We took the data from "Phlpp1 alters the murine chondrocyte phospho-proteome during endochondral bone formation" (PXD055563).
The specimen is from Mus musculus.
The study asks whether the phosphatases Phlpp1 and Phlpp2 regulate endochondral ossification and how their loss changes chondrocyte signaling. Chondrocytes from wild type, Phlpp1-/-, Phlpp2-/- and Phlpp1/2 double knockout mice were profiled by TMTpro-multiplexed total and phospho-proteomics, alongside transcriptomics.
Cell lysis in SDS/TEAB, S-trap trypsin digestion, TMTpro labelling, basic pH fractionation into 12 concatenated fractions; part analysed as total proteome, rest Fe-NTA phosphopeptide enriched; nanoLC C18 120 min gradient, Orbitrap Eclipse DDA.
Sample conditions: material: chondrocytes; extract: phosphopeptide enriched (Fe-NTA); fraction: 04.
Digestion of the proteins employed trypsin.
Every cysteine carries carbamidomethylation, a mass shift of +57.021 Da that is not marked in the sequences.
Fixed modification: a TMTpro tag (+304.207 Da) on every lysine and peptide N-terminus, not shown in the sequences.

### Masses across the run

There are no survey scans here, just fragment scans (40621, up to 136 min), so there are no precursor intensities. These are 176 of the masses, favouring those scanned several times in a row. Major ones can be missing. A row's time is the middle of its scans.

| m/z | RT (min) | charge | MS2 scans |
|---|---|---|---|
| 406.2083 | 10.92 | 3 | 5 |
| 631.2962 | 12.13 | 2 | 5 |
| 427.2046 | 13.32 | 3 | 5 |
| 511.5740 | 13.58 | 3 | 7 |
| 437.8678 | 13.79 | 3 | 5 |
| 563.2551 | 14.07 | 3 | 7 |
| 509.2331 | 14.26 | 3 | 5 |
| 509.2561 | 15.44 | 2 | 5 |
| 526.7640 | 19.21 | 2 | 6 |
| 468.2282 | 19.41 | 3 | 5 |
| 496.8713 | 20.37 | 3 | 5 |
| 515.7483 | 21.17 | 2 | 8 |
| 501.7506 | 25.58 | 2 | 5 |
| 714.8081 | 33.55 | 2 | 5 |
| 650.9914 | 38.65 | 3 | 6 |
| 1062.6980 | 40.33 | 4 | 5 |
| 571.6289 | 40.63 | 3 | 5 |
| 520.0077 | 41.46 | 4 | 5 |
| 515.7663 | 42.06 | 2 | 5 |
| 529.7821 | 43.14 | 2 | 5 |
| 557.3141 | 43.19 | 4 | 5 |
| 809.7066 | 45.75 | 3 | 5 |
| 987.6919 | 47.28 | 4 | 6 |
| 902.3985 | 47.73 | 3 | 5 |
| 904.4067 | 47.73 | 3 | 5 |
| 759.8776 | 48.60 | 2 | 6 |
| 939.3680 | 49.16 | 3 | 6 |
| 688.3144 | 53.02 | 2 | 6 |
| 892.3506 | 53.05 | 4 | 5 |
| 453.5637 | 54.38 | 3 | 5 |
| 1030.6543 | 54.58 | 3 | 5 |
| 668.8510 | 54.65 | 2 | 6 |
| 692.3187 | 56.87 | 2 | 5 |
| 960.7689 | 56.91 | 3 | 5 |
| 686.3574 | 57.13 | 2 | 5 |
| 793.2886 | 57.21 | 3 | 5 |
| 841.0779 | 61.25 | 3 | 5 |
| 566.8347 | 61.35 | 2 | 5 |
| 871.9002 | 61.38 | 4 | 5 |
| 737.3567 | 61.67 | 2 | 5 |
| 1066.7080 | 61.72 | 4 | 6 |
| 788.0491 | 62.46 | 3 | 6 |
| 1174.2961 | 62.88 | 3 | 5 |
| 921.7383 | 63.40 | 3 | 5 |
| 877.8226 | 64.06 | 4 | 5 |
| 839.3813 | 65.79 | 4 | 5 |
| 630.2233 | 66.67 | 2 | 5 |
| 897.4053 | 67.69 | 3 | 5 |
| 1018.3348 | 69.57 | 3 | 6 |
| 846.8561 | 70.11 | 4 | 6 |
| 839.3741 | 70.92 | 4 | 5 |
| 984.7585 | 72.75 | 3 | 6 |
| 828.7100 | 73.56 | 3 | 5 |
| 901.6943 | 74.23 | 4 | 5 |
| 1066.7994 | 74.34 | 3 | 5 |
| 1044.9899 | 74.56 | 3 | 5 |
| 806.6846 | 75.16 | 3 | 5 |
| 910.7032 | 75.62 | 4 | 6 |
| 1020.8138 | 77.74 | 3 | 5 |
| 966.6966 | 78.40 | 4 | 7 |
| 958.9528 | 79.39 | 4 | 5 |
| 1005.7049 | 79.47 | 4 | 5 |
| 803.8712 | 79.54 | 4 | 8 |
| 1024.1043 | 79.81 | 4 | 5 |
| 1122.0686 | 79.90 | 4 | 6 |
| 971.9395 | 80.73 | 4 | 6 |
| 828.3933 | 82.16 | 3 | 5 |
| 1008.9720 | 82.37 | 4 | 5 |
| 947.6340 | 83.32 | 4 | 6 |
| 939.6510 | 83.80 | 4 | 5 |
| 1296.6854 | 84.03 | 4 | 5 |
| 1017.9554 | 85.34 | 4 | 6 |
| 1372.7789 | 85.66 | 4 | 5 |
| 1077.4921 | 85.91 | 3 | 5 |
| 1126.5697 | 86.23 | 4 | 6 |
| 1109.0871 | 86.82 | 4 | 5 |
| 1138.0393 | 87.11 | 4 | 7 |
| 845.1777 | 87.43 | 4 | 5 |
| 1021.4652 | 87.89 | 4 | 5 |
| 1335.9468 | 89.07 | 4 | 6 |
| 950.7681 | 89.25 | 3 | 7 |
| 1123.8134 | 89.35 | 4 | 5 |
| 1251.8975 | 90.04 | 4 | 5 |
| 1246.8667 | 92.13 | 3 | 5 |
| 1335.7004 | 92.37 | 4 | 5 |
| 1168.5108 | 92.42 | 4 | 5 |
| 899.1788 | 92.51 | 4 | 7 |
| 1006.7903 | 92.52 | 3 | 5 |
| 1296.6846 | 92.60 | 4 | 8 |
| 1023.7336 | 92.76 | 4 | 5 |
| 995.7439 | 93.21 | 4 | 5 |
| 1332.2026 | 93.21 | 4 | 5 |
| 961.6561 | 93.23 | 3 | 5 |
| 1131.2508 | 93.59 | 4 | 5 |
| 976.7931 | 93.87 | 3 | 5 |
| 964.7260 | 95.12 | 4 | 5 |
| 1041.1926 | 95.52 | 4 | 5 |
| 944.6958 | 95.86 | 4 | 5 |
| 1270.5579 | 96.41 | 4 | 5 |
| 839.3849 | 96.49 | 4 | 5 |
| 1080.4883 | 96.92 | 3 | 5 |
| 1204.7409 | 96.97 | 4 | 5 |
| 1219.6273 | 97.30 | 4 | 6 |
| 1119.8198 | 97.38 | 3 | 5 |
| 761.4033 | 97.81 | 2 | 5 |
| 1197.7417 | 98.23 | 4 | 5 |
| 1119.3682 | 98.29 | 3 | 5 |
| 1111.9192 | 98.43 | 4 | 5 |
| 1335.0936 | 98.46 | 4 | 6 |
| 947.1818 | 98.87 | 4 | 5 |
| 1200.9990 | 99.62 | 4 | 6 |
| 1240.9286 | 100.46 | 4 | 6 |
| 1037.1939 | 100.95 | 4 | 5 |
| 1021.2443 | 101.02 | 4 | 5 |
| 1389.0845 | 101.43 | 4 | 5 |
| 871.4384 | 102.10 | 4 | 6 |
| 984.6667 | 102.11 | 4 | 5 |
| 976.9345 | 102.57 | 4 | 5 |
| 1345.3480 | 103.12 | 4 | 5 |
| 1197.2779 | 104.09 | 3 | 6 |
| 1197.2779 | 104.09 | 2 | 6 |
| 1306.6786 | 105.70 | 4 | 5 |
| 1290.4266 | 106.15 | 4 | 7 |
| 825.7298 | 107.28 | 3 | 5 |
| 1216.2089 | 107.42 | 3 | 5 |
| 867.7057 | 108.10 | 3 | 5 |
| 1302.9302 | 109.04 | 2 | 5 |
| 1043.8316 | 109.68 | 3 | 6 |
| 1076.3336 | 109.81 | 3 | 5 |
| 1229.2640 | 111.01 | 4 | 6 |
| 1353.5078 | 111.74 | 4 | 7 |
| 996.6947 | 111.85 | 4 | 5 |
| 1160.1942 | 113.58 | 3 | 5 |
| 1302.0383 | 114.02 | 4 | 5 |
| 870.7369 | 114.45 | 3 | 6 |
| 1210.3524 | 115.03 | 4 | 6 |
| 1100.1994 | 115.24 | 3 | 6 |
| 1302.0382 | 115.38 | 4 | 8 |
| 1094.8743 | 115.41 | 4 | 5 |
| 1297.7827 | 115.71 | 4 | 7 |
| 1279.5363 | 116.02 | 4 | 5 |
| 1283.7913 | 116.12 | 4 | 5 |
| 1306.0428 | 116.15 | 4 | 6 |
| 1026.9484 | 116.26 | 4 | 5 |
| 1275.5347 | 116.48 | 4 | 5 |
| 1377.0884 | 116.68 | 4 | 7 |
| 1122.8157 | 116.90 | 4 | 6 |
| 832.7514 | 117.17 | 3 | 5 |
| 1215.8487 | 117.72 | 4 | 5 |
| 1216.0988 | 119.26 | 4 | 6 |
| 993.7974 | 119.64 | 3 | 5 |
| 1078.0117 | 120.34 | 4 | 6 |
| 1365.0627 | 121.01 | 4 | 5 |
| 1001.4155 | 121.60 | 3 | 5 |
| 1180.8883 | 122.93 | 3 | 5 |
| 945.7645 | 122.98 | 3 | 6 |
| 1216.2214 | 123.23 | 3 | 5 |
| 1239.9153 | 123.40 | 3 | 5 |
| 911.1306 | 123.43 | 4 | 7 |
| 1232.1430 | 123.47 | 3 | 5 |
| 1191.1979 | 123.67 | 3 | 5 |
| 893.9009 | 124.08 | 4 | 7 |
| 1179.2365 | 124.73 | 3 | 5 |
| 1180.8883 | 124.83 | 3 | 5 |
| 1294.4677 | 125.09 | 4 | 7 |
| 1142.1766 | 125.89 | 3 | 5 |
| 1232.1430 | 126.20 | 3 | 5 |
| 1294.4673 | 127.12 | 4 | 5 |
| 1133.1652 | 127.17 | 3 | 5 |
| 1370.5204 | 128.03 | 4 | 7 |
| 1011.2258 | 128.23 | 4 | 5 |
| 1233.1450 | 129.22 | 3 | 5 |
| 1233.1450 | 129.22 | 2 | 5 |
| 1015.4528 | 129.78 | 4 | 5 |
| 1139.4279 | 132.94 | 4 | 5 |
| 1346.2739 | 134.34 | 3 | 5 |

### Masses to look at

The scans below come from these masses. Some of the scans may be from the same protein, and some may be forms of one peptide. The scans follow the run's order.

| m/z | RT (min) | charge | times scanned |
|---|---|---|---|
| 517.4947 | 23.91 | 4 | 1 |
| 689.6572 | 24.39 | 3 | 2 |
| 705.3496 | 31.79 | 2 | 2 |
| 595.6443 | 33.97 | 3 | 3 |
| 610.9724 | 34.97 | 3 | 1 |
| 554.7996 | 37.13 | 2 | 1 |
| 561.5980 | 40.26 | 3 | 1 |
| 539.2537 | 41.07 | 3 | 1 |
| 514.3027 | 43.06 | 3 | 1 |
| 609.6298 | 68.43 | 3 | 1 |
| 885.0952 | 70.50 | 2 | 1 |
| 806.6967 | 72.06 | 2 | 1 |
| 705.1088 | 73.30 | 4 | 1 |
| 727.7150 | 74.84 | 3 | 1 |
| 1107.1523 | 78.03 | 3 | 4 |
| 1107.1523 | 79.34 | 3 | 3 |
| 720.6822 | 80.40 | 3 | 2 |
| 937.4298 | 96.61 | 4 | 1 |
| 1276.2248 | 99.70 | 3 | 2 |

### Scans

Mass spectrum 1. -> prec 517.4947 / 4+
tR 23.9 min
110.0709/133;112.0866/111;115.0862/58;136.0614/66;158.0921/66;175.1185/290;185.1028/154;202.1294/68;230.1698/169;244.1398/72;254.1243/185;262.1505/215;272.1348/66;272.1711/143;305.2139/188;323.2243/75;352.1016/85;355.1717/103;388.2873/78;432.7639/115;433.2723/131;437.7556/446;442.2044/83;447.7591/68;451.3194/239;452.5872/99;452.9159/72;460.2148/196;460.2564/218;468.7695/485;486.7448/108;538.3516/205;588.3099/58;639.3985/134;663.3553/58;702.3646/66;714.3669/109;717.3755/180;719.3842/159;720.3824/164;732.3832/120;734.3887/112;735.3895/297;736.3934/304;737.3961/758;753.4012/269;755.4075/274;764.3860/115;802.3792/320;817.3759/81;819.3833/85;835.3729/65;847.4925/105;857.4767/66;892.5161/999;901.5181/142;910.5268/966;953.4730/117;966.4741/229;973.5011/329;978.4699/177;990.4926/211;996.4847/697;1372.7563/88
Possible sequences:
- AGPGDRDPPSRGEES(ph)R (prob. 55%)
- AGPGDRDPPS(ph)RGEESR (prob. 35%)
Protein: FMR1 autosomal homolog 2 (Fxr2, A0A991EKZ2)
Marked peaks under the best match: 112.0866 imm. R-NH3, 158.0921 y1-NH3, 175.1185 y1, 244.1398 y2-H3PO4, 305.2139 cleaved tag, 433.2723 b2, 734.3887 b12(2+), 802.3792 y7-H3PO4, 973.5011 b7, 996.4847 y9-H3PO4

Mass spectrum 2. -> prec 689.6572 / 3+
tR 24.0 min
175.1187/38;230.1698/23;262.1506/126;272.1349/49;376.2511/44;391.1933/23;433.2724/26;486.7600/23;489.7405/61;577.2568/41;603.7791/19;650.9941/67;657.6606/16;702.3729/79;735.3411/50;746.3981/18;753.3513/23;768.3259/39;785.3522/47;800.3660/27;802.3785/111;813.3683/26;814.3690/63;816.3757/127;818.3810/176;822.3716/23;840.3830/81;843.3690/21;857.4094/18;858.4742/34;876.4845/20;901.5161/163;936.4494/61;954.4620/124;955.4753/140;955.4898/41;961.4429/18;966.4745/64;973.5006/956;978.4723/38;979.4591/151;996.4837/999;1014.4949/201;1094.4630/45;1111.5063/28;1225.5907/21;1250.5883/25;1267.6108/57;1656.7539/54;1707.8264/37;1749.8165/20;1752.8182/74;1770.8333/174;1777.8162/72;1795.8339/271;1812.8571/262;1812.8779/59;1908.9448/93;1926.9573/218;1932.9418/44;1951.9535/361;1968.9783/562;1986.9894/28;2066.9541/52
Possible sequences:
- AGPGDRDPPS(ph)RGEESR (prob. 99%)
Protein: FMR1 autosomal homolog 2 (Fxr2, A0A991EKZ2)
Marked peaks: 175.1187 y1, 262.1506 y2, 376.2511 b1, 391.1933 y3, 433.2724 b2, 577.2568 y5, 702.3729 b5, 802.3785 y7-H3PO4, 858.4742 b6, 955.4898 b7-H2O, 973.5006 b7, 996.4837 y9-H3PO4, 1094.4630 y9, 1111.5063 y10-H3PO4, 1267.6108 y11-H3PO4, 1707.8264 b14-H3PO4, 2066.9541 prec

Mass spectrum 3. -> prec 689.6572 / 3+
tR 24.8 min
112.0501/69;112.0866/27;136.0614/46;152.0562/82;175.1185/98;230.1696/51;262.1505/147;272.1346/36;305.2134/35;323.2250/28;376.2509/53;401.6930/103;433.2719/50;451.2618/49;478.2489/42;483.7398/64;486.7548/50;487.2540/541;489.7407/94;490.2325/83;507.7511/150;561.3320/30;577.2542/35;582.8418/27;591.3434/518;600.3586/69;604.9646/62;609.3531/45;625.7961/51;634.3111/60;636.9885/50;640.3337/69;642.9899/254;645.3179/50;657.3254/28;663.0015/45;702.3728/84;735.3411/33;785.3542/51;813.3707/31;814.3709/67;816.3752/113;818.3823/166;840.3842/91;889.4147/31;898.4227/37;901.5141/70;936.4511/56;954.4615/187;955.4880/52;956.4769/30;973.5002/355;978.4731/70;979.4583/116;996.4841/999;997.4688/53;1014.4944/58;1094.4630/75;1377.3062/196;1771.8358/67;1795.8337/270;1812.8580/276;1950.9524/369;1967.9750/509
The same precursor as scan 2. Recurring here: that scan's b1, b2, b5, b7, y1, y2, y5 and y9.
Possible sequences:
- AGPGDRDPPS(ph)RGEESR (prob. 99%)
Protein: FMR1 autosomal homolog 2 (Fxr2, A0A991EKZ2)
Marked peaks: 112.0866 imm. R-NH3, 175.1185 y1, 262.1505 y2, 305.2134 cleaved tag, 376.2509 b1, 401.6930 y7-H3PO4(2+), 433.2719 b2, 478.2489 b7-H2O(2+), 487.2540 b7(2+), 577.2542 y5, 634.3111 y11-H3PO4(2+), 702.3728 b5, 955.4880 b7-H2O, 956.4769 b7-NH3, 973.5002 b7, 996.4841 y9-H3PO4, 1094.4630 y9

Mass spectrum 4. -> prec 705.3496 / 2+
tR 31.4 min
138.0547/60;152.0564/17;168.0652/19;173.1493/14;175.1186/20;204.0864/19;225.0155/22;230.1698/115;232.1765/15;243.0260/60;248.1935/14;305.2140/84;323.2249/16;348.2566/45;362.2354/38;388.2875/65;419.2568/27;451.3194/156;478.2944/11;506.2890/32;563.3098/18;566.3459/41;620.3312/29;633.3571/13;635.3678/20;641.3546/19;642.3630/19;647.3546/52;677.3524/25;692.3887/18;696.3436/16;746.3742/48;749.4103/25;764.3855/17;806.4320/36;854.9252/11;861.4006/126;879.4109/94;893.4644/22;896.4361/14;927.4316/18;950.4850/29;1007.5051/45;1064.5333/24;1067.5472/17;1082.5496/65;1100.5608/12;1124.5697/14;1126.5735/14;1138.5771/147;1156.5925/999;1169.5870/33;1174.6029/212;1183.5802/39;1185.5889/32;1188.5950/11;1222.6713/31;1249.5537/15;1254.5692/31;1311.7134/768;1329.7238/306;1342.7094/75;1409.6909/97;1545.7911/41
Possible sequences:
- GGSGGGS(ph)DK (prob. 99%)
Protein: FMR1 autosomal homolog 2 (Fxr2, A0A991EKZ2)
Marked peaks: 305.2140 cleaved tag, 362.2354 b1, 419.2568 b2, 451.3194 y1, 478.2944 a3, 506.2890 b3, 563.3098 b4, 566.3459 y2, 620.3312 b5, 635.3678 y3-H3PO4, 677.3524 b6, 692.3887 y4-H3PO4, 696.3436 prec-H2O(2+), 746.3742 b7-H3PO4, 749.4103 y5-H3PO4, 806.4320 y6-H3PO4, 861.4006 b8-H3PO4, 893.4644 y7-H3PO4, 950.4850 y8-H3PO4, 1409.6909 prec

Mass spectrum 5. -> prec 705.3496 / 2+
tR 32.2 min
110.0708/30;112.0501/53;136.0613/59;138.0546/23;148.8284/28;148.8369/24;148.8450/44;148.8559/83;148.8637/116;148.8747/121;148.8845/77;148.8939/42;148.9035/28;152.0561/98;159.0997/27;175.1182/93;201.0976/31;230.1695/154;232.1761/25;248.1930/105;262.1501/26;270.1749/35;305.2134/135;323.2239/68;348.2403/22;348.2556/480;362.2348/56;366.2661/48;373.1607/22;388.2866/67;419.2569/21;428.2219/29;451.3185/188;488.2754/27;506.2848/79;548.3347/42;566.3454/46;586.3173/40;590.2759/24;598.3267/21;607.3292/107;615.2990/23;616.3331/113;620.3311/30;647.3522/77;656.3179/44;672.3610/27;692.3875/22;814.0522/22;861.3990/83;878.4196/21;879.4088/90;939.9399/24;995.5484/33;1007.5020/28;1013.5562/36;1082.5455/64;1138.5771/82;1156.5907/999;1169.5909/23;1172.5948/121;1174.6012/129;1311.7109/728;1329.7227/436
Same precursor as scan 4. Shared peaks include that scan's b1, b2, b3, b5, y1 and y2.
Possible sequences:
- GGSGGGS(ph)DK (prob. 90%)
Protein: FMR1 autosomal homolog 2 (Fxr2, A0A991EKZ2)
Marked peaks: 305.2134 cleaved tag, 362.2348 b1, 419.2569 b2, 451.3185 y1, 488.2754 b3-H2O, 506.2848 b3, 548.3347 y2-H2O, 566.3454 y2, 620.3311 b5, 692.3875 y4-H3PO4, 861.3990 b8-H3PO4

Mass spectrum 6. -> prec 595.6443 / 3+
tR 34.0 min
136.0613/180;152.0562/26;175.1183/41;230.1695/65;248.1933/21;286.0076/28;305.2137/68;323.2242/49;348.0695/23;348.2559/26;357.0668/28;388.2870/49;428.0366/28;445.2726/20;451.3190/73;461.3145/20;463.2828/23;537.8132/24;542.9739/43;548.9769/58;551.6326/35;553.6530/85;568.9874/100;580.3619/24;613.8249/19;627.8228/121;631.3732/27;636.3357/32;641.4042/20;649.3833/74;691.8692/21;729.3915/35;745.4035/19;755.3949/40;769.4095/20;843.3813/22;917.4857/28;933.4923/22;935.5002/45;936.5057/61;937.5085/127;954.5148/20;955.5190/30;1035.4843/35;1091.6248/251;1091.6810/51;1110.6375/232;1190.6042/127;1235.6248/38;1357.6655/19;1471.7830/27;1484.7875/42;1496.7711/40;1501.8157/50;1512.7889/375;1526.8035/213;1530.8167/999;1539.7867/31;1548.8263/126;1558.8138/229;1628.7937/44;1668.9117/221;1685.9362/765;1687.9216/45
Possible sequences:
- RYS(ph)EREEK (prob. 30%)
- RY(ph)SEREEK (prob. 15%)
Protein: F-box only protein 38 (Fbxo38, Q8BMI0), if the peptide is right
Marked peaks under the best match: 305.2137 cleaved tag, 451.3190 y1, 461.3145 b1, 580.3619 y2, 613.8249 y7-H3PO4(2+)

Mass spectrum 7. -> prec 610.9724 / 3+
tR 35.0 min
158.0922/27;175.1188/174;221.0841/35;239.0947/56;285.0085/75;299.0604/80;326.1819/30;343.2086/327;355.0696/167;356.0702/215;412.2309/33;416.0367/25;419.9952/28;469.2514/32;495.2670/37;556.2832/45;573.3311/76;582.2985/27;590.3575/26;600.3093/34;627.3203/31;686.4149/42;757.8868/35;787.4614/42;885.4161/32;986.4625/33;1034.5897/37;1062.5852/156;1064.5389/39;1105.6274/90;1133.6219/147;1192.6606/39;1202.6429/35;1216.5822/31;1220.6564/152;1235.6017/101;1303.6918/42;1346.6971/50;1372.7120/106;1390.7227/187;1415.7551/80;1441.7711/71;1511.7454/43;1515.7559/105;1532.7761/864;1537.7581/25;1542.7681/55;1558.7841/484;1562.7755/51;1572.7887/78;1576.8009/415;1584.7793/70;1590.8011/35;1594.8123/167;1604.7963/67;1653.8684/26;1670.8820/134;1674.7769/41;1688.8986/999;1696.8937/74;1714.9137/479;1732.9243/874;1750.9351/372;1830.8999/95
Possible sequences:
- RELTGSNASTS(ph)PAR (prob. 90%)
Protein: Bromodomain adjacent to zinc finger domain protein 2A (Baz2a, Q91YE5)
Marked peaks: 158.0922 y1-NH3, 175.1188 y1, 326.1819 y3-NH3, 343.2086 y3, 412.2309 y4-H3PO4, 573.3311 b2-NH3, 590.3575 b2, 600.3093 y6-H3PO4, 686.4149 b3-NH3, 787.4614 b4-NH3, 1034.5897 a7, 1062.5852 b7, 1105.6274 a8, 1133.6219 b8, 1192.6606 a9, 1202.6429 b9-H2O, 1220.6564 b9, 1303.6918 b10-H2O, 1390.7227 b11-H3PO4, 1830.8999 prec

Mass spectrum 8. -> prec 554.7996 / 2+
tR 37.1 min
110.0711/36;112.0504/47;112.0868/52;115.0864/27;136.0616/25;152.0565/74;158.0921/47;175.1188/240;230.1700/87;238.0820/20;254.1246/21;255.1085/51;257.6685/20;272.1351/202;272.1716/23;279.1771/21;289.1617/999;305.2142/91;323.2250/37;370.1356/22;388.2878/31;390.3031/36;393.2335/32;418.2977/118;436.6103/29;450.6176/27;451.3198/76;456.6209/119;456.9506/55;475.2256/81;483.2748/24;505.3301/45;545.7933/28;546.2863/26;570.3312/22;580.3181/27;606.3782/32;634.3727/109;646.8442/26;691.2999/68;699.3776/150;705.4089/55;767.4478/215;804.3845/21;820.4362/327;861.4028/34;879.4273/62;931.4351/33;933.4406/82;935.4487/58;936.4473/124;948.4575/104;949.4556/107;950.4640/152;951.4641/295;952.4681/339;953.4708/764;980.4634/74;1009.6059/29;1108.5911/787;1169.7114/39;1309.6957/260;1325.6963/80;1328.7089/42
Possible sequences:
- LSEADNR (prob. 99%)
Protein: Translocon-associated protein subunit gamma (Ssr3, Q9DCF9)
Marked peaks: 112.0868 imm. R-NH3, 158.0921 y1-NH3, 175.1188 y1, 272.1351 y2-NH3, 289.1617 y2, 305.2142 cleaved tag, 390.3031 a1, 418.2977 b1, 475.2256 y4, 505.3301 b2, 545.7933 prec-H2O(2+), 546.2863 prec-NH3(2+), 606.3782 a3, 634.3727 b3, 691.2999 y6, 705.4089 b4, 820.4362 b5, 1108.5911 prec

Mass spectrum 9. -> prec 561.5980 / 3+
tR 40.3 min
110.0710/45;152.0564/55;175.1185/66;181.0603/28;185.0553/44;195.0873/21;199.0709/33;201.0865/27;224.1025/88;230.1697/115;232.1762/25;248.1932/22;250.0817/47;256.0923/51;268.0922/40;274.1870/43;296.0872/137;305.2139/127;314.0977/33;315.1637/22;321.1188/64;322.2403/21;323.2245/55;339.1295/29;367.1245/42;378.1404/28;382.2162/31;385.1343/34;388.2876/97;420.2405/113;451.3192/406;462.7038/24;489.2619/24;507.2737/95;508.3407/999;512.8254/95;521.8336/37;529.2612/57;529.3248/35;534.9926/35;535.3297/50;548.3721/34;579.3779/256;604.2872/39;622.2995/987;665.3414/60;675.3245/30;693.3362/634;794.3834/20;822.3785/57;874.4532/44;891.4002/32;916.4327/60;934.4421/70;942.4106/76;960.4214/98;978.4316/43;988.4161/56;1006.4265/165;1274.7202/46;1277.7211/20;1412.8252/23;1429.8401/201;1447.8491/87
Possible sequences:
- DSDAES(ph)DAGK (prob. 99%)
Protein: Microtubule cross-linking factor 1 (Mtcl1, Q3UHU5) (or a close relative)
Marked peaks: 201.0865 int AE, 305.2139 cleaved tag, 382.2162 y5-H3PO4(2+), 420.2405 b1, 451.3192 y1, 489.2619 b2-H2O, 507.2737 b2, 508.3407 y2, 579.3779 y3, 604.2872 b3-H2O, 622.2995 b3, 665.3414 a4, 675.3245 b4-H2O, 693.3362 b4, 794.3834 a5, 822.3785 b5, 891.4002 b6-H3PO4, 1006.4265 b7-H3PO4

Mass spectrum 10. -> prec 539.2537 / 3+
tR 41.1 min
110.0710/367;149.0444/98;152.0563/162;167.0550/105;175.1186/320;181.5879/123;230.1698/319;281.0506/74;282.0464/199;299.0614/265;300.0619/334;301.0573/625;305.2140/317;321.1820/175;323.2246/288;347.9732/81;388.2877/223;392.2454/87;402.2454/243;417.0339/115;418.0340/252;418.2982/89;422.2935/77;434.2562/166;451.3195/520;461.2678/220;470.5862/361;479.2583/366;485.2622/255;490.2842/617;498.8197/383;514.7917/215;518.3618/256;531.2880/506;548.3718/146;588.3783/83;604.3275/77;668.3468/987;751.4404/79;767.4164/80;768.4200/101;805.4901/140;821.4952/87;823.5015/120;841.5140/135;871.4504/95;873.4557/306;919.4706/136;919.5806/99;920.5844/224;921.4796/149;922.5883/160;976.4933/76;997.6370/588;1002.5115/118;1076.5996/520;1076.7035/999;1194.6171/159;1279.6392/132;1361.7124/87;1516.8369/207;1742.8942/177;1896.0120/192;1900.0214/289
Possible sequences:
- ETS(ph)M(ox)VHELNR (prob. 70%)
- ET(ph)SM(ox)VHELNR (prob. 25%)
Protein: Protein transport protein Sec61 subunit alpha isoform 1 (Sec61a1, P61620)
Marked peaks under the best match: 110.0710 imm. H, 175.1186 y1, 305.2140 cleaved tag, 402.2454 y3, 434.2562 b1, 531.2880 y4, 604.3275 b3-H3PO4, 668.3468 y5, 767.4164 y6

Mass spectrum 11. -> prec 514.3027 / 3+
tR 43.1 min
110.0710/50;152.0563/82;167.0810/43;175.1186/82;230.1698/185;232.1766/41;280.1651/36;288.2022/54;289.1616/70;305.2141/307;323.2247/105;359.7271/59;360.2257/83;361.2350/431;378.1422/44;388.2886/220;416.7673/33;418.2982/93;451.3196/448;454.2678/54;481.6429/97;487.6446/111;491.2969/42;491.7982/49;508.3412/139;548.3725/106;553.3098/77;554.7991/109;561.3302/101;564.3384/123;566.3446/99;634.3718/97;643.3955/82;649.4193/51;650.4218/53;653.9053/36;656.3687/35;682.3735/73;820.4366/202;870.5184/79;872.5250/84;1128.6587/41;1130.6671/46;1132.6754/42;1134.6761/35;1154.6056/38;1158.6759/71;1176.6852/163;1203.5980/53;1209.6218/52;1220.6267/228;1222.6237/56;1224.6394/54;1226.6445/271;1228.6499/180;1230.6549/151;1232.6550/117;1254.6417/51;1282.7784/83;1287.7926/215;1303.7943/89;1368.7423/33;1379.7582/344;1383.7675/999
Compared with scan 8, this peptide measures about 432.30 Da heavier. Shared peaks include scan 8's b1, b3 and b5.
Possible sequences:
- LSEADNRK (prob. 95%)
Protein: Translocon-associated protein subunit gamma (Ssr3, Q9DCF9)
Marked peaks: 305.2141 cleaved tag, 361.2350 y3(2+), 418.2982 b1, 451.3196 y1, 454.2678 y5(2+), 634.3718 b3, 820.4366 b5

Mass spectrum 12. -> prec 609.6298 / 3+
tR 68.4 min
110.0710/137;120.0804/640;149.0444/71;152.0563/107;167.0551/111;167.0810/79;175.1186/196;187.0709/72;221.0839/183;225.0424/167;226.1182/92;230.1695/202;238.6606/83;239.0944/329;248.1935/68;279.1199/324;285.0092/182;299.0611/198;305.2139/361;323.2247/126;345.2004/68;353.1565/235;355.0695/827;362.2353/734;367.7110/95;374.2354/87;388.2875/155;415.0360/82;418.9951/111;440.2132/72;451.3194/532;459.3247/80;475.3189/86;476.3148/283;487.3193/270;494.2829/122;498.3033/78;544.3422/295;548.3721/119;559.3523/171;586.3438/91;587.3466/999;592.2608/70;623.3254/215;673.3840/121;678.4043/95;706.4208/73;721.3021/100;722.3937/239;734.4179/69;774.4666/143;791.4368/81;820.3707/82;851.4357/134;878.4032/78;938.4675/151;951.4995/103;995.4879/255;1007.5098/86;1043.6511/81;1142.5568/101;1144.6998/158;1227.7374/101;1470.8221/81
Possible sequences:
- GPQFGSEVELRHS(ph) (prob. 99%)
Protein: Angiotensin-converting enzyme (Ace, P09470)
Marked peaks: 110.0710 imm. H, 120.0804 imm. F, 305.2139 cleaved tag, 362.2353 b1, 494.2829 y4-H3PO4, 498.3033 int VELR, 559.3523 a3, 587.3466 b3, 592.2608 y4, 623.3254 y5-H3PO4, 706.4208 a4, 721.3021 y5, 722.3937 y6-H3PO4, 734.4179 b4, 791.4368 b5, 820.3707 y6, 851.4357 y7-H3PO4, 938.4675 y8-H3PO4, 995.4879 y9-H3PO4, 1007.5098 b7, 1142.5568 y10-H3PO4

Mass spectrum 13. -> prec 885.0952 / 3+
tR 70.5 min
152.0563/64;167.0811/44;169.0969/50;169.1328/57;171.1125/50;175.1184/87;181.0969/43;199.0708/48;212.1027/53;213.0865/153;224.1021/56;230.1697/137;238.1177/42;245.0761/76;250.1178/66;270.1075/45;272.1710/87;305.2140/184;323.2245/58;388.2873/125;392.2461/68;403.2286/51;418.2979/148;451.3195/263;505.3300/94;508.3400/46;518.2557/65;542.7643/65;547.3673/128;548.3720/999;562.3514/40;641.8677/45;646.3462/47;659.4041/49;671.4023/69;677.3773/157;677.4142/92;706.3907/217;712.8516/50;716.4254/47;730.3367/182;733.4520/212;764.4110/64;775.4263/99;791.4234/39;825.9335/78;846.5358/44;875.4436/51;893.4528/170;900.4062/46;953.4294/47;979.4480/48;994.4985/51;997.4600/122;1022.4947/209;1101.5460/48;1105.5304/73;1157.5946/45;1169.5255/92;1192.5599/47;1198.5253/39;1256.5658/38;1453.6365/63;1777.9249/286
Possible sequences:
- LSGDSEEM(ox)SQS(ph)PTGLGQPK via the M+1 peak (prob. 85%)
- LSGDSEEM(ox)S(ph)QSPTGLGQPK via the M+1 peak (prob. 10%)
- LSGDSEEM(ox)SQSPT(ph)GLGQPK via the M+1 peak (prob. 5%)
Protein: Bromodomain adjacent to zinc finger domain protein 2A (Baz2a, Q91YE5)
Marked peaks under the best match: 171.1125 int GL, 305.2140 cleaved tag, 418.2979 b1, 451.3195 y1, 505.3300 b2, 548.3720 y2, 562.3514 b3, 659.4041 y3-NH3, 677.3773 b4, 716.4254 y4-NH3, 733.4520 y4, 764.4110 b5, 846.5358 y5, 875.4436 b6-H2O, 893.4528 b6, 979.4480 y15-H2O(2+), 994.4985 a7, 1022.4947 b7, 1105.5304 b8-CH4SO, 1169.5255 b8, 1192.5599 b9-CH4SO, 1256.5658 b9, 1453.6365 b11-H3PO4

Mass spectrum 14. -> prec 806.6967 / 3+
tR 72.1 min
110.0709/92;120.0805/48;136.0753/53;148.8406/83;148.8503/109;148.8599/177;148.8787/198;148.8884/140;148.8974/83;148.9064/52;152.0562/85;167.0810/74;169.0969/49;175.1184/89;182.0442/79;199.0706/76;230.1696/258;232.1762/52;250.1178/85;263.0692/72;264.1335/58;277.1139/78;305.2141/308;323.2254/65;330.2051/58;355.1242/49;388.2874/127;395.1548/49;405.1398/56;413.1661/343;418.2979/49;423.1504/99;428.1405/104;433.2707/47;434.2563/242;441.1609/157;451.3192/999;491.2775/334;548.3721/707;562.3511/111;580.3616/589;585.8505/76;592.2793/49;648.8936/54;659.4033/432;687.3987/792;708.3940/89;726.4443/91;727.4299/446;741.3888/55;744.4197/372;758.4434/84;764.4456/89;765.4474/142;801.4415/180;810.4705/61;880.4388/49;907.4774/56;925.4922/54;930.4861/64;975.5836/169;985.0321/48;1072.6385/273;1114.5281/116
Possible sequences:
- EGPVGGES(ph)DSEDM(ox)FEK via the M+1 peak (prob. 60%)
- EGPVGGESDS(ph)EDM(ox)FEK via the M+1 peak (prob. 35%)
Protein: Microtubule cross-linking factor 1 (Mtcl1, Q3UHU5)
Marked peaks under the best match: 120.0805 imm. F, 263.0692 int DM(ox), 305.2141 cleaved tag, 434.2563 b1, 451.3192 y1, 491.2775 b2, 562.3511 y2-H2O, 580.3616 y2, 659.4033 a4, 687.3987 b4, 727.4299 y3, 744.4197 b5, 801.4415 b6, 810.4705 y4-CH4SO, 925.4922 y5-CH4SO, 930.4861 b7, 1114.5281 b9-H3PO4

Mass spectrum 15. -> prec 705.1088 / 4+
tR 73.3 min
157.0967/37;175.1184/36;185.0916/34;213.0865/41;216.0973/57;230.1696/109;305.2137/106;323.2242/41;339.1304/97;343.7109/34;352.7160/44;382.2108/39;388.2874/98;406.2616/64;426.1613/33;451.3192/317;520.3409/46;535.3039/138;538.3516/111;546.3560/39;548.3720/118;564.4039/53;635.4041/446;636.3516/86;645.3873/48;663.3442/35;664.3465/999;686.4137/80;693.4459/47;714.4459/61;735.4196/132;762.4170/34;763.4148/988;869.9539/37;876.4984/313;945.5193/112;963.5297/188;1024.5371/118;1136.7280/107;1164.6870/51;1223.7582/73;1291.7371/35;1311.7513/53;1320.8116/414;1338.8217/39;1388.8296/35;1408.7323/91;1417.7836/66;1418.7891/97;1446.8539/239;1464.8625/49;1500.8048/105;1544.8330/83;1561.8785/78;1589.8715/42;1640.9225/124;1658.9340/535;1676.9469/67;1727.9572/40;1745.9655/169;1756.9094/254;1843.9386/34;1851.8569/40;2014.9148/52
Possible sequences:
- TEEVLSPDGS(ph)PSKS(ph)PSK (prob. 95%)
- TEEVLS(ph)PDGSPSKS(ph)PSK (prob. 5%)
Protein: Gamma-adducin (Add3, Q9QYB5)
Marked peaks under the best match: 157.0967 int SP-CO, 185.0916 int SP, 213.0865 int PD, 305.2137 cleaved tag, 352.7160 y4-H3PO4(2+), 406.2616 b1, 451.3192 y1, 520.3409 y2-H2O, 535.3039 b2, 538.3516 y2, 635.4041 y3, 636.3516 a3, 664.3465 b3, 735.4196 a4, 763.4148 b4, 876.4984 b5, 945.5193 b6-H2O, 963.5297 b6, 1136.7280 y5-H3PO4, 1223.7582 y6-H3PO4, 1320.8116 y7-H3PO4, 1418.7891 y7, 1544.8330 y9-H3PO4, 1756.9094 y11-H3PO4, 1843.9386 y12-H3PO4

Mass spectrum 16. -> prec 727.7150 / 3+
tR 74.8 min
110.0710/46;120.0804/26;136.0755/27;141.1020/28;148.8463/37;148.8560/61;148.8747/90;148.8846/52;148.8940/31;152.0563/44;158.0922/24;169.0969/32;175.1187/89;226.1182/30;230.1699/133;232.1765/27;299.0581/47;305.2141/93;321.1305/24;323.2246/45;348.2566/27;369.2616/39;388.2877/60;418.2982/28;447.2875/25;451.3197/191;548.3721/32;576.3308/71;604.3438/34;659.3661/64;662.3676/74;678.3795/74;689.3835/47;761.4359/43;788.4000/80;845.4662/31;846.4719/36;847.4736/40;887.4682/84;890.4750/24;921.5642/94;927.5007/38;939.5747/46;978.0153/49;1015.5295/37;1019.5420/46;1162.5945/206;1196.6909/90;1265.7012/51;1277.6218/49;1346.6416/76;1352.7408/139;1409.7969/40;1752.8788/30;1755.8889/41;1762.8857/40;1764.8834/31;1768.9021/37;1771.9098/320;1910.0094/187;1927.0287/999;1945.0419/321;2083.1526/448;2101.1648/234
Possible sequences:
- KS(ph)DFQVNLNNASR (prob. 99%)
Protein: Catenin delta-1 (Ctnnd1, P30999)
Marked peaks: 120.0804 imm. F, 158.0922 y1-NH3, 175.1187 y1, 305.2141 cleaved tag, 369.2616 b1(2+), 788.4000 y7, 887.4682 y8, 921.5642 b3-H3PO4, 1015.5295 y9, 1019.5420 b3, 1162.5945 y10, 1196.6909 b5-H3PO4, 1277.6218 y11, 1346.6416 y12-H3PO4, 1409.7969 b7-H3PO4

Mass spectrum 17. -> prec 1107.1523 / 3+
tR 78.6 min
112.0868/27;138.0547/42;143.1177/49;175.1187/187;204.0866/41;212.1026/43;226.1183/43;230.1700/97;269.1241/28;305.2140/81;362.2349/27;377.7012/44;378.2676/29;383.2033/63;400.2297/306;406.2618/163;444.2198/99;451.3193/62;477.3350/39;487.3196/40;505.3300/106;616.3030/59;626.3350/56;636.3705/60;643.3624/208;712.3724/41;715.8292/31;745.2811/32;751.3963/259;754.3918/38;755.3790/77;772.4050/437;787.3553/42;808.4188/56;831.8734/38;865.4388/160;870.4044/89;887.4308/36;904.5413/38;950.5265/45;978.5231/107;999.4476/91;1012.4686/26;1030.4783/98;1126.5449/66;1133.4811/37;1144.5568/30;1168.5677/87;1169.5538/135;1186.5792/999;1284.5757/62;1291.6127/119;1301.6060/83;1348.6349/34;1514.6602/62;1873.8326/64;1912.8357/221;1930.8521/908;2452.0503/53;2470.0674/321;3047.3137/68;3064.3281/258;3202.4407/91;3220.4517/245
Possible sequences:
- TVMDGGLESDGPNMT(ph)EN(deam)GLEDESRPQR (prob. 90%)
Protein: FMR1 autosomal homolog 2 (Fxr2, A0A991EKZ2)
Marked peaks: 112.0868 imm. R-NH3, 175.1187 y1, 212.1026 int PN, 226.1183 int PQ, 269.1241 int GPN, 305.2140 cleaved tag, 377.7012 y6-H2O(2+), 378.2676 a1, 383.2033 y3-NH3, 400.2297 y3, 406.2618 b1, 444.2198 y7(2+), 477.3350 a2, 487.3196 b2-H2O, 505.3300 b2, 626.3350 y5-NH3, 636.3705 b3, 643.3624 y5, 715.8292 y12(2+), 751.3963 b4, 754.3918 y6-H2O, 755.3790 y6-NH3, 772.4050 y6, 808.4188 b5, 865.4388 b6, 870.4044 y7-NH3, 887.4308 y7, 950.5265 a7, 978.5231 b7, 999.4476 y8-NH3, 1168.5677 y10-H2O, 1169.5538 y10-NH3, 1186.5792 y10, 1284.5757 y11-NH3, 1291.6127 b10-H2O, 1301.6060 y11, 1348.6349 b11-H2O, 1912.8357 y17-H3PO4

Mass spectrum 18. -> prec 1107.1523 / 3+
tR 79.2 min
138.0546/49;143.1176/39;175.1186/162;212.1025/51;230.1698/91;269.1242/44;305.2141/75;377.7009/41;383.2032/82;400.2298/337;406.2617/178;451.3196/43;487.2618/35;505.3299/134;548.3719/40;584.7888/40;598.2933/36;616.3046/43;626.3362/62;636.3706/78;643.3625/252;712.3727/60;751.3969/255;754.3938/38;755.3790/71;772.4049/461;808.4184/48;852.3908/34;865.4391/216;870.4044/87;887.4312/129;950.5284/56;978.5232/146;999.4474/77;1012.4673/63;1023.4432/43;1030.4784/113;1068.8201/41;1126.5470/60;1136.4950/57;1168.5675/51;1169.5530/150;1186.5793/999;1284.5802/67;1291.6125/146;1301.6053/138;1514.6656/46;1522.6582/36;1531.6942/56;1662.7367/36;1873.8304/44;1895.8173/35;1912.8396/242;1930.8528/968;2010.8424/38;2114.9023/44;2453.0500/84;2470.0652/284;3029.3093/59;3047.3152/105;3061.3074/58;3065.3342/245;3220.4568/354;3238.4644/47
Same precursor as scan 17. Recurring here: that scan's b7, y1, y3, y5, y6, y7, y10 and y11.
Possible sequences:
- TVMDGGLESDGPNMT(ph)EN(deam)GLEDESRPQR (prob. 90%)
Protein: FMR1 autosomal homolog 2 (Fxr2, A0A991EKZ2)
Marked peaks: 175.1186 y1, 212.1025 int PN, 269.1242 int GPN, 305.2141 cleaved tag, 377.7009 y6-H2O(2+), 383.2032 y3-NH3, 400.2298 y3, 406.2617 b1, 505.3299 b2, 584.7888 y10-H2O(2+), 626.3362 y5-NH3, 636.3706 b3, 643.3625 y5, 751.3969 b4, 754.3938 y6-H2O, 755.3790 y6-NH3, 772.4049 y6, 808.4184 b5, 865.4391 b6, 870.4044 y7-NH3, 887.4312 y7, 950.5284 a7, 978.5232 b7, 999.4474 y8-NH3, 1168.5675 y10-H2O, 1169.5530 y10-NH3, 1186.5793 y10, 1284.5802 y11-NH3, 1291.6125 b10-H2O, 1301.6053 y11, 1912.8396 y17-H3PO4, 2114.9023 y19-H3PO4

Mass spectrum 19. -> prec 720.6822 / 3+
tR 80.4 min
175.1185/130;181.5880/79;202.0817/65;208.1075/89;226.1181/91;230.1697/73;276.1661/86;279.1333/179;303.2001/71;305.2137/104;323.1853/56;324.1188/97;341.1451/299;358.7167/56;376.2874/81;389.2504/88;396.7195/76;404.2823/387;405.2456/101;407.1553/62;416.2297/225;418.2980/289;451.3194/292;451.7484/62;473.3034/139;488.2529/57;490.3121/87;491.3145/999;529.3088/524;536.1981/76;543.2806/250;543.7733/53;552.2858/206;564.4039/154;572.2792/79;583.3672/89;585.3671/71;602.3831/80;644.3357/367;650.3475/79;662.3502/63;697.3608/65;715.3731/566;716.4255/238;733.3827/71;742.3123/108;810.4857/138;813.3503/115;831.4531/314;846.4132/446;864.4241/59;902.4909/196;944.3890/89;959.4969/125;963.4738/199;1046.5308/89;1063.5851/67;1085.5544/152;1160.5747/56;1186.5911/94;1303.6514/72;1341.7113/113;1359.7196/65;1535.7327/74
Possible sequences:
- VSPQDANSLMAN(deam)GT(ph)LTR (prob. 90%)
Protein: Catenin delta-1 (Ctnnd1, P30999)
Marked peaks: 175.1185 y1, 202.0817 int NS, 226.1181 int PQ, 276.1661 y2, 305.2137 cleaved tag, 341.1451 int PQD, 376.2874 a1, 389.2504 y3, 404.2823 b1, 473.3034 b2-H2O, 491.3145 b2, 529.3088 y5-H3PO4, 644.3357 y6-H3PO4, 715.3731 y7-H3PO4, 716.4255 b4, 742.3123 y6, 813.3503 y7, 831.4531 b5, 846.4132 y8-H3PO4, 902.4909 b6, 944.3890 y8, 959.4969 y9-H3PO4, 1046.5308 y10-H3PO4, 1085.5544 b8-H2O, 1160.5747 y11-H3PO4

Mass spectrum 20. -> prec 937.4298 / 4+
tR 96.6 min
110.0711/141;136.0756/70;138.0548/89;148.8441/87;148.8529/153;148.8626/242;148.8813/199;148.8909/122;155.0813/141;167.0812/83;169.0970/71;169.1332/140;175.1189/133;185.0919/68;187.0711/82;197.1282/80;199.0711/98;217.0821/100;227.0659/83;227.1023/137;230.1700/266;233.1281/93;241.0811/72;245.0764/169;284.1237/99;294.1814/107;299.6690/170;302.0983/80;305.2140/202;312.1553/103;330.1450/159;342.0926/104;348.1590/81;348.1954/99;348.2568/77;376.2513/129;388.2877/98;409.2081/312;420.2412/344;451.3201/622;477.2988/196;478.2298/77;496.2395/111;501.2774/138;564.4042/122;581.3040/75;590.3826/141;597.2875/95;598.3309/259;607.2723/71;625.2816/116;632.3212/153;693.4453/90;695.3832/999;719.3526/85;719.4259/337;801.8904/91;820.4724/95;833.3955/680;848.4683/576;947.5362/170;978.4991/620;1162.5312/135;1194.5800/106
Possible sequences:
- DPDSNPYS(ph)LLDTSEPEPPVDSEPGEPPPASAR (prob. 55%)
- DPDSNPY(ph)SLLDTSEPEPPVDSEPGEPPPASAR (prob. 15%)
- DPDSNPYSLLDTS(ph)EPEPPVDSEPGEPPPASAR (prob. 10%)
- DPDSNPYSLLDT(ph)SEPEPPVDSEPGEPPPASAR (prob. 5%)
Protein: FMR1 autosomal homolog 2 (Fxr2, A0A991EKZ2)
Marked peaks under the best match: 136.0756 imm. Y, 175.1189 y1, 284.1237 int EPG, 294.1814 int PPV, 299.6690 y6(2+), 305.2140 cleaved tag, 312.1553 int PVD, 348.1954 y7(2+), 409.2081 int PPVD, 420.2412 b1, 478.2298 int PGEPP, 496.2395 int PPVDS, 501.2774 y5, 581.3040 y6-NH3, 598.3309 y6, 625.2816 int PPVDSE, 632.3212 b3, 695.3832 y7, 719.3526 b4, 801.8904 y16(2+), 833.3955 b5, 978.4991 y10, 1162.5312 b8-H3PO4, 1194.5800 y12

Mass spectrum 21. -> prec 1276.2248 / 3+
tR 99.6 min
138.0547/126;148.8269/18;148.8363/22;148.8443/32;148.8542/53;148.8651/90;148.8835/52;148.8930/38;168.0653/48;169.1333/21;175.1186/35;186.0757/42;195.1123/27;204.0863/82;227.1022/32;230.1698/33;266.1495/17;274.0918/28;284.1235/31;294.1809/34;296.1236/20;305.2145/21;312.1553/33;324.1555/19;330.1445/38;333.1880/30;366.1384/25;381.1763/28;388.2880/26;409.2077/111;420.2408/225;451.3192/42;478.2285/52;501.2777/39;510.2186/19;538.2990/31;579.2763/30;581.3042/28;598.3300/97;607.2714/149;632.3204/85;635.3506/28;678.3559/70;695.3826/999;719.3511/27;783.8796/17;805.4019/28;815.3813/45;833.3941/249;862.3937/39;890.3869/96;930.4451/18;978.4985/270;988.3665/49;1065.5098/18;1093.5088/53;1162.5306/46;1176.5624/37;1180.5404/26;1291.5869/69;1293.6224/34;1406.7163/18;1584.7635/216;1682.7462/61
Possible sequences:
- DPDSNPYSLLDTS(ph)EPEPPVDS(ph)EPGEPPPASAR (prob. 55%)
- DPDSNPYSLLDT(ph)SEPEPPVDS(ph)EPGEPPPASAR (prob. 40%)
Protein: FMR1 autosomal homolog 2 (Fxr2, A0A991EKZ2)
Marked peaks under the best match: 175.1186 y1, 195.1123 int PP, 227.1022 int EP, 266.1495 int PPA, 284.1235 int EPG, 294.1809 int PPV, 305.2145 cleaved tag, 312.1553 int PVD, 324.1555 int PEP, 333.1880 y3, 381.1763 int PGEP, 409.2077 int PPVD, 420.2408 b1, 478.2285 int PGEPP, 501.2777 y5, 581.3042 y6-NH3, 598.3300 y6, 632.3204 b3, 678.3559 y7-NH3, 695.3826 y7, 719.3511 b4, 805.4019 a5, 815.3813 b5-H2O, 833.3941 b5, 930.4451 b6, 978.4985 y10, 1065.5098 a7, 1093.5088 b7, 1162.5306 b8-H2O, 1176.5624 y12-H3PO4, 1180.5404 b8, 1291.5869 y13-H3PO4, 1293.6224 b9, 1406.7163 b10, 1584.7635 y16-H3PO4, 1682.7462 y16

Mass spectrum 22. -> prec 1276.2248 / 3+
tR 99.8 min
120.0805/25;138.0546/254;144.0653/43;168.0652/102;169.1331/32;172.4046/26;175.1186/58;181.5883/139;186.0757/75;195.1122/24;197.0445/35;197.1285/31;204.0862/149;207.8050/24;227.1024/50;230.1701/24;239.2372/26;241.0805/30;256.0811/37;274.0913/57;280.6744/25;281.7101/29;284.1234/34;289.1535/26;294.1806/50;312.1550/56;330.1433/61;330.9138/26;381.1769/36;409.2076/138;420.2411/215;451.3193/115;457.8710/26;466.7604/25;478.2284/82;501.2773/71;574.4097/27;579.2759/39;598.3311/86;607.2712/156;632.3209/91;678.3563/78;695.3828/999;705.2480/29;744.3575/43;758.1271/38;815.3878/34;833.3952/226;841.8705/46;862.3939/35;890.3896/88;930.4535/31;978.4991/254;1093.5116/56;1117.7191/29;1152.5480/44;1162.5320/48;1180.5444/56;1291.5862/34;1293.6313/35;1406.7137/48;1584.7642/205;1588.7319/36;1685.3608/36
Possible sequences:
- DPDSNPYSLLDTS(ph)EPEPPVDS(ph)EPGEPPPASAR (prob. 60%)
- DPDSNPYSLLDT(ph)SEPEPPVDS(ph)EPGEPPPASAR (prob. 40%)
Protein: FMR1 autosomal homolog 2 (Fxr2, A0A991EKZ2)
Marked peaks under the best match: 169.1331 int PV-CO, 175.1186 y1, 195.1122 int PP, 197.1285 int PV, 227.1024 int EP, 284.1234 int EPG, 294.1806 int PPV, 312.1550 int PVD, 381.1769 int PGEP, 409.2076 int PPVD, 420.2411 b1, 478.2284 int PGEPP, 501.2773 y5, 598.3311 y6, 632.3209 b3, 678.3563 y7-NH3, 695.3828 y7, 705.2480 int PPVDS(ph)E, 744.3575 y15-H3PO4(2+), 815.3878 b5-H2O, 833.3952 b5, 841.8705 y16(2+), 930.4535 b6, 978.4991 y10, 1093.5116 b7, 1152.5480 a8, 1162.5320 b8-H2O, 1180.5444 b8, 1291.5862 y13-H3PO4, 1293.6313 b9, 1406.7137 b10, 1584.7642 y16-H3PO4

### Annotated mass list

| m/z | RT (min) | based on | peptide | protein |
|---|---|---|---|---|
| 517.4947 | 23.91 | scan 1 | AGPGDRDPPSRGEES(ph)R (site uncertain) | Fxr2 |
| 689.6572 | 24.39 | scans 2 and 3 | AGPGDRDPPS(ph)RGEESR | Fxr2 |
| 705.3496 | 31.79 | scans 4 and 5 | GGSGGGS(ph)DK | Fxr2 |
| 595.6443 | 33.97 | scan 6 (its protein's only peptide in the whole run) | RYS(ph)EREEK (only a guess) | Fbxo38, if the peptide is right (rests on one peptide) |
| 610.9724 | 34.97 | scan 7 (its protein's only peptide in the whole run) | RELTGSNASTS(ph)PAR | Baz2a (rests on one peptide) |
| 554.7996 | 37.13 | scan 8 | LSEADNR | Ssr3 |
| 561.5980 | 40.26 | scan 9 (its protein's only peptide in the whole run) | DSDAES(ph)DAGK | Mtcl1 (or a close relative) (rests on one peptide) |
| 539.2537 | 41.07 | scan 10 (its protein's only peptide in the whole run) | ETS(ph)M(ox)VHELNR (site uncertain) | Sec61a1 (rests on one peptide) |
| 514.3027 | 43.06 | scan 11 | LSEADNRK | Ssr3 |
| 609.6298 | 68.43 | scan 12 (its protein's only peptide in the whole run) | GPQFGSEVELRHS(ph) | Ace (rests on one peptide) |
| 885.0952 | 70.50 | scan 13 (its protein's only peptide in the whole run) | LSGDSEEM(ox)SQS(ph)PTGLGQPK via the M+1 peak (site uncertain) | Baz2a (rests on one peptide) |
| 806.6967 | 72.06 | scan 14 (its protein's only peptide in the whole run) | EGPVGGES(ph)DSEDM(ox)FEK via the M+1 peak (site uncertain) | Mtcl1 (rests on one peptide) |
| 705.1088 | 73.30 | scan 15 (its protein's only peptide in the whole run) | TEEVLSPDGS(ph)PSKS(ph)PSK (site uncertain) | Add3 (rests on one peptide) |
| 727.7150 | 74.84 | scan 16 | KS(ph)DFQVNLNNASR | Ctnnd1 |
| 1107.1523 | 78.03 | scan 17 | TVMDGGLESDGPNMT(ph)EN(deam)GLEDESRPQR | Fxr2 |
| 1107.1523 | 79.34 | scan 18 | TVMDGGLESDGPNMT(ph)EN(deam)GLEDESRPQR | Fxr2 |
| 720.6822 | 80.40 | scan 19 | VSPQDANSLMAN(deam)GT(ph)LTR | Ctnnd1 |
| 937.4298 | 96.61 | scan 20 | DPDSNPYS(ph)LLDTSEPEPPVDSEPGEPPPASAR (site uncertain) | Fxr2 |
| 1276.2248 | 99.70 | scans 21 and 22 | DPDSNPYSLLDTS(ph)EPEPPVDS(ph)EPGEPPPASAR (site uncertain) | Fxr2 |

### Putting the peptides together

- Scans 1, 2, 3, 4, 5, 17, 18, 20, 21 and 22: 4 peptides of FMR1 autosomal homolog 2 (Fxr2, A0A991EKZ2). These scans cover residues 475-483, 543-558, 590-621 and 635-661 of its 749 residues.
- Scans 7 and 13: 2 peptides of Bromodomain adjacent to zinc finger domain protein 2A (Baz2a, Q91YE5). These scans cover residues 1164-1177 and 1373-1391 of its 1889 residues.
- Scans 8 and 11: 2 peptides of Translocon-associated protein subunit gamma (Ssr3, Q9DCF9). These scans cover residues 104-111 of its 185 residues.
- Scans 9 and 14: 2 peptides of Microtubule cross-linking factor 1 (Mtcl1, Q3UHU5). These scans cover residues 736-745 and 761-776 of its 1945 residues. 1 of the peptides could also come from a close relative.
- Scans 16 and 19: 2 peptides of Catenin delta-1 (Ctnnd1, P30999). These scans cover residues 46-62 and 846-858 of its 938 residues.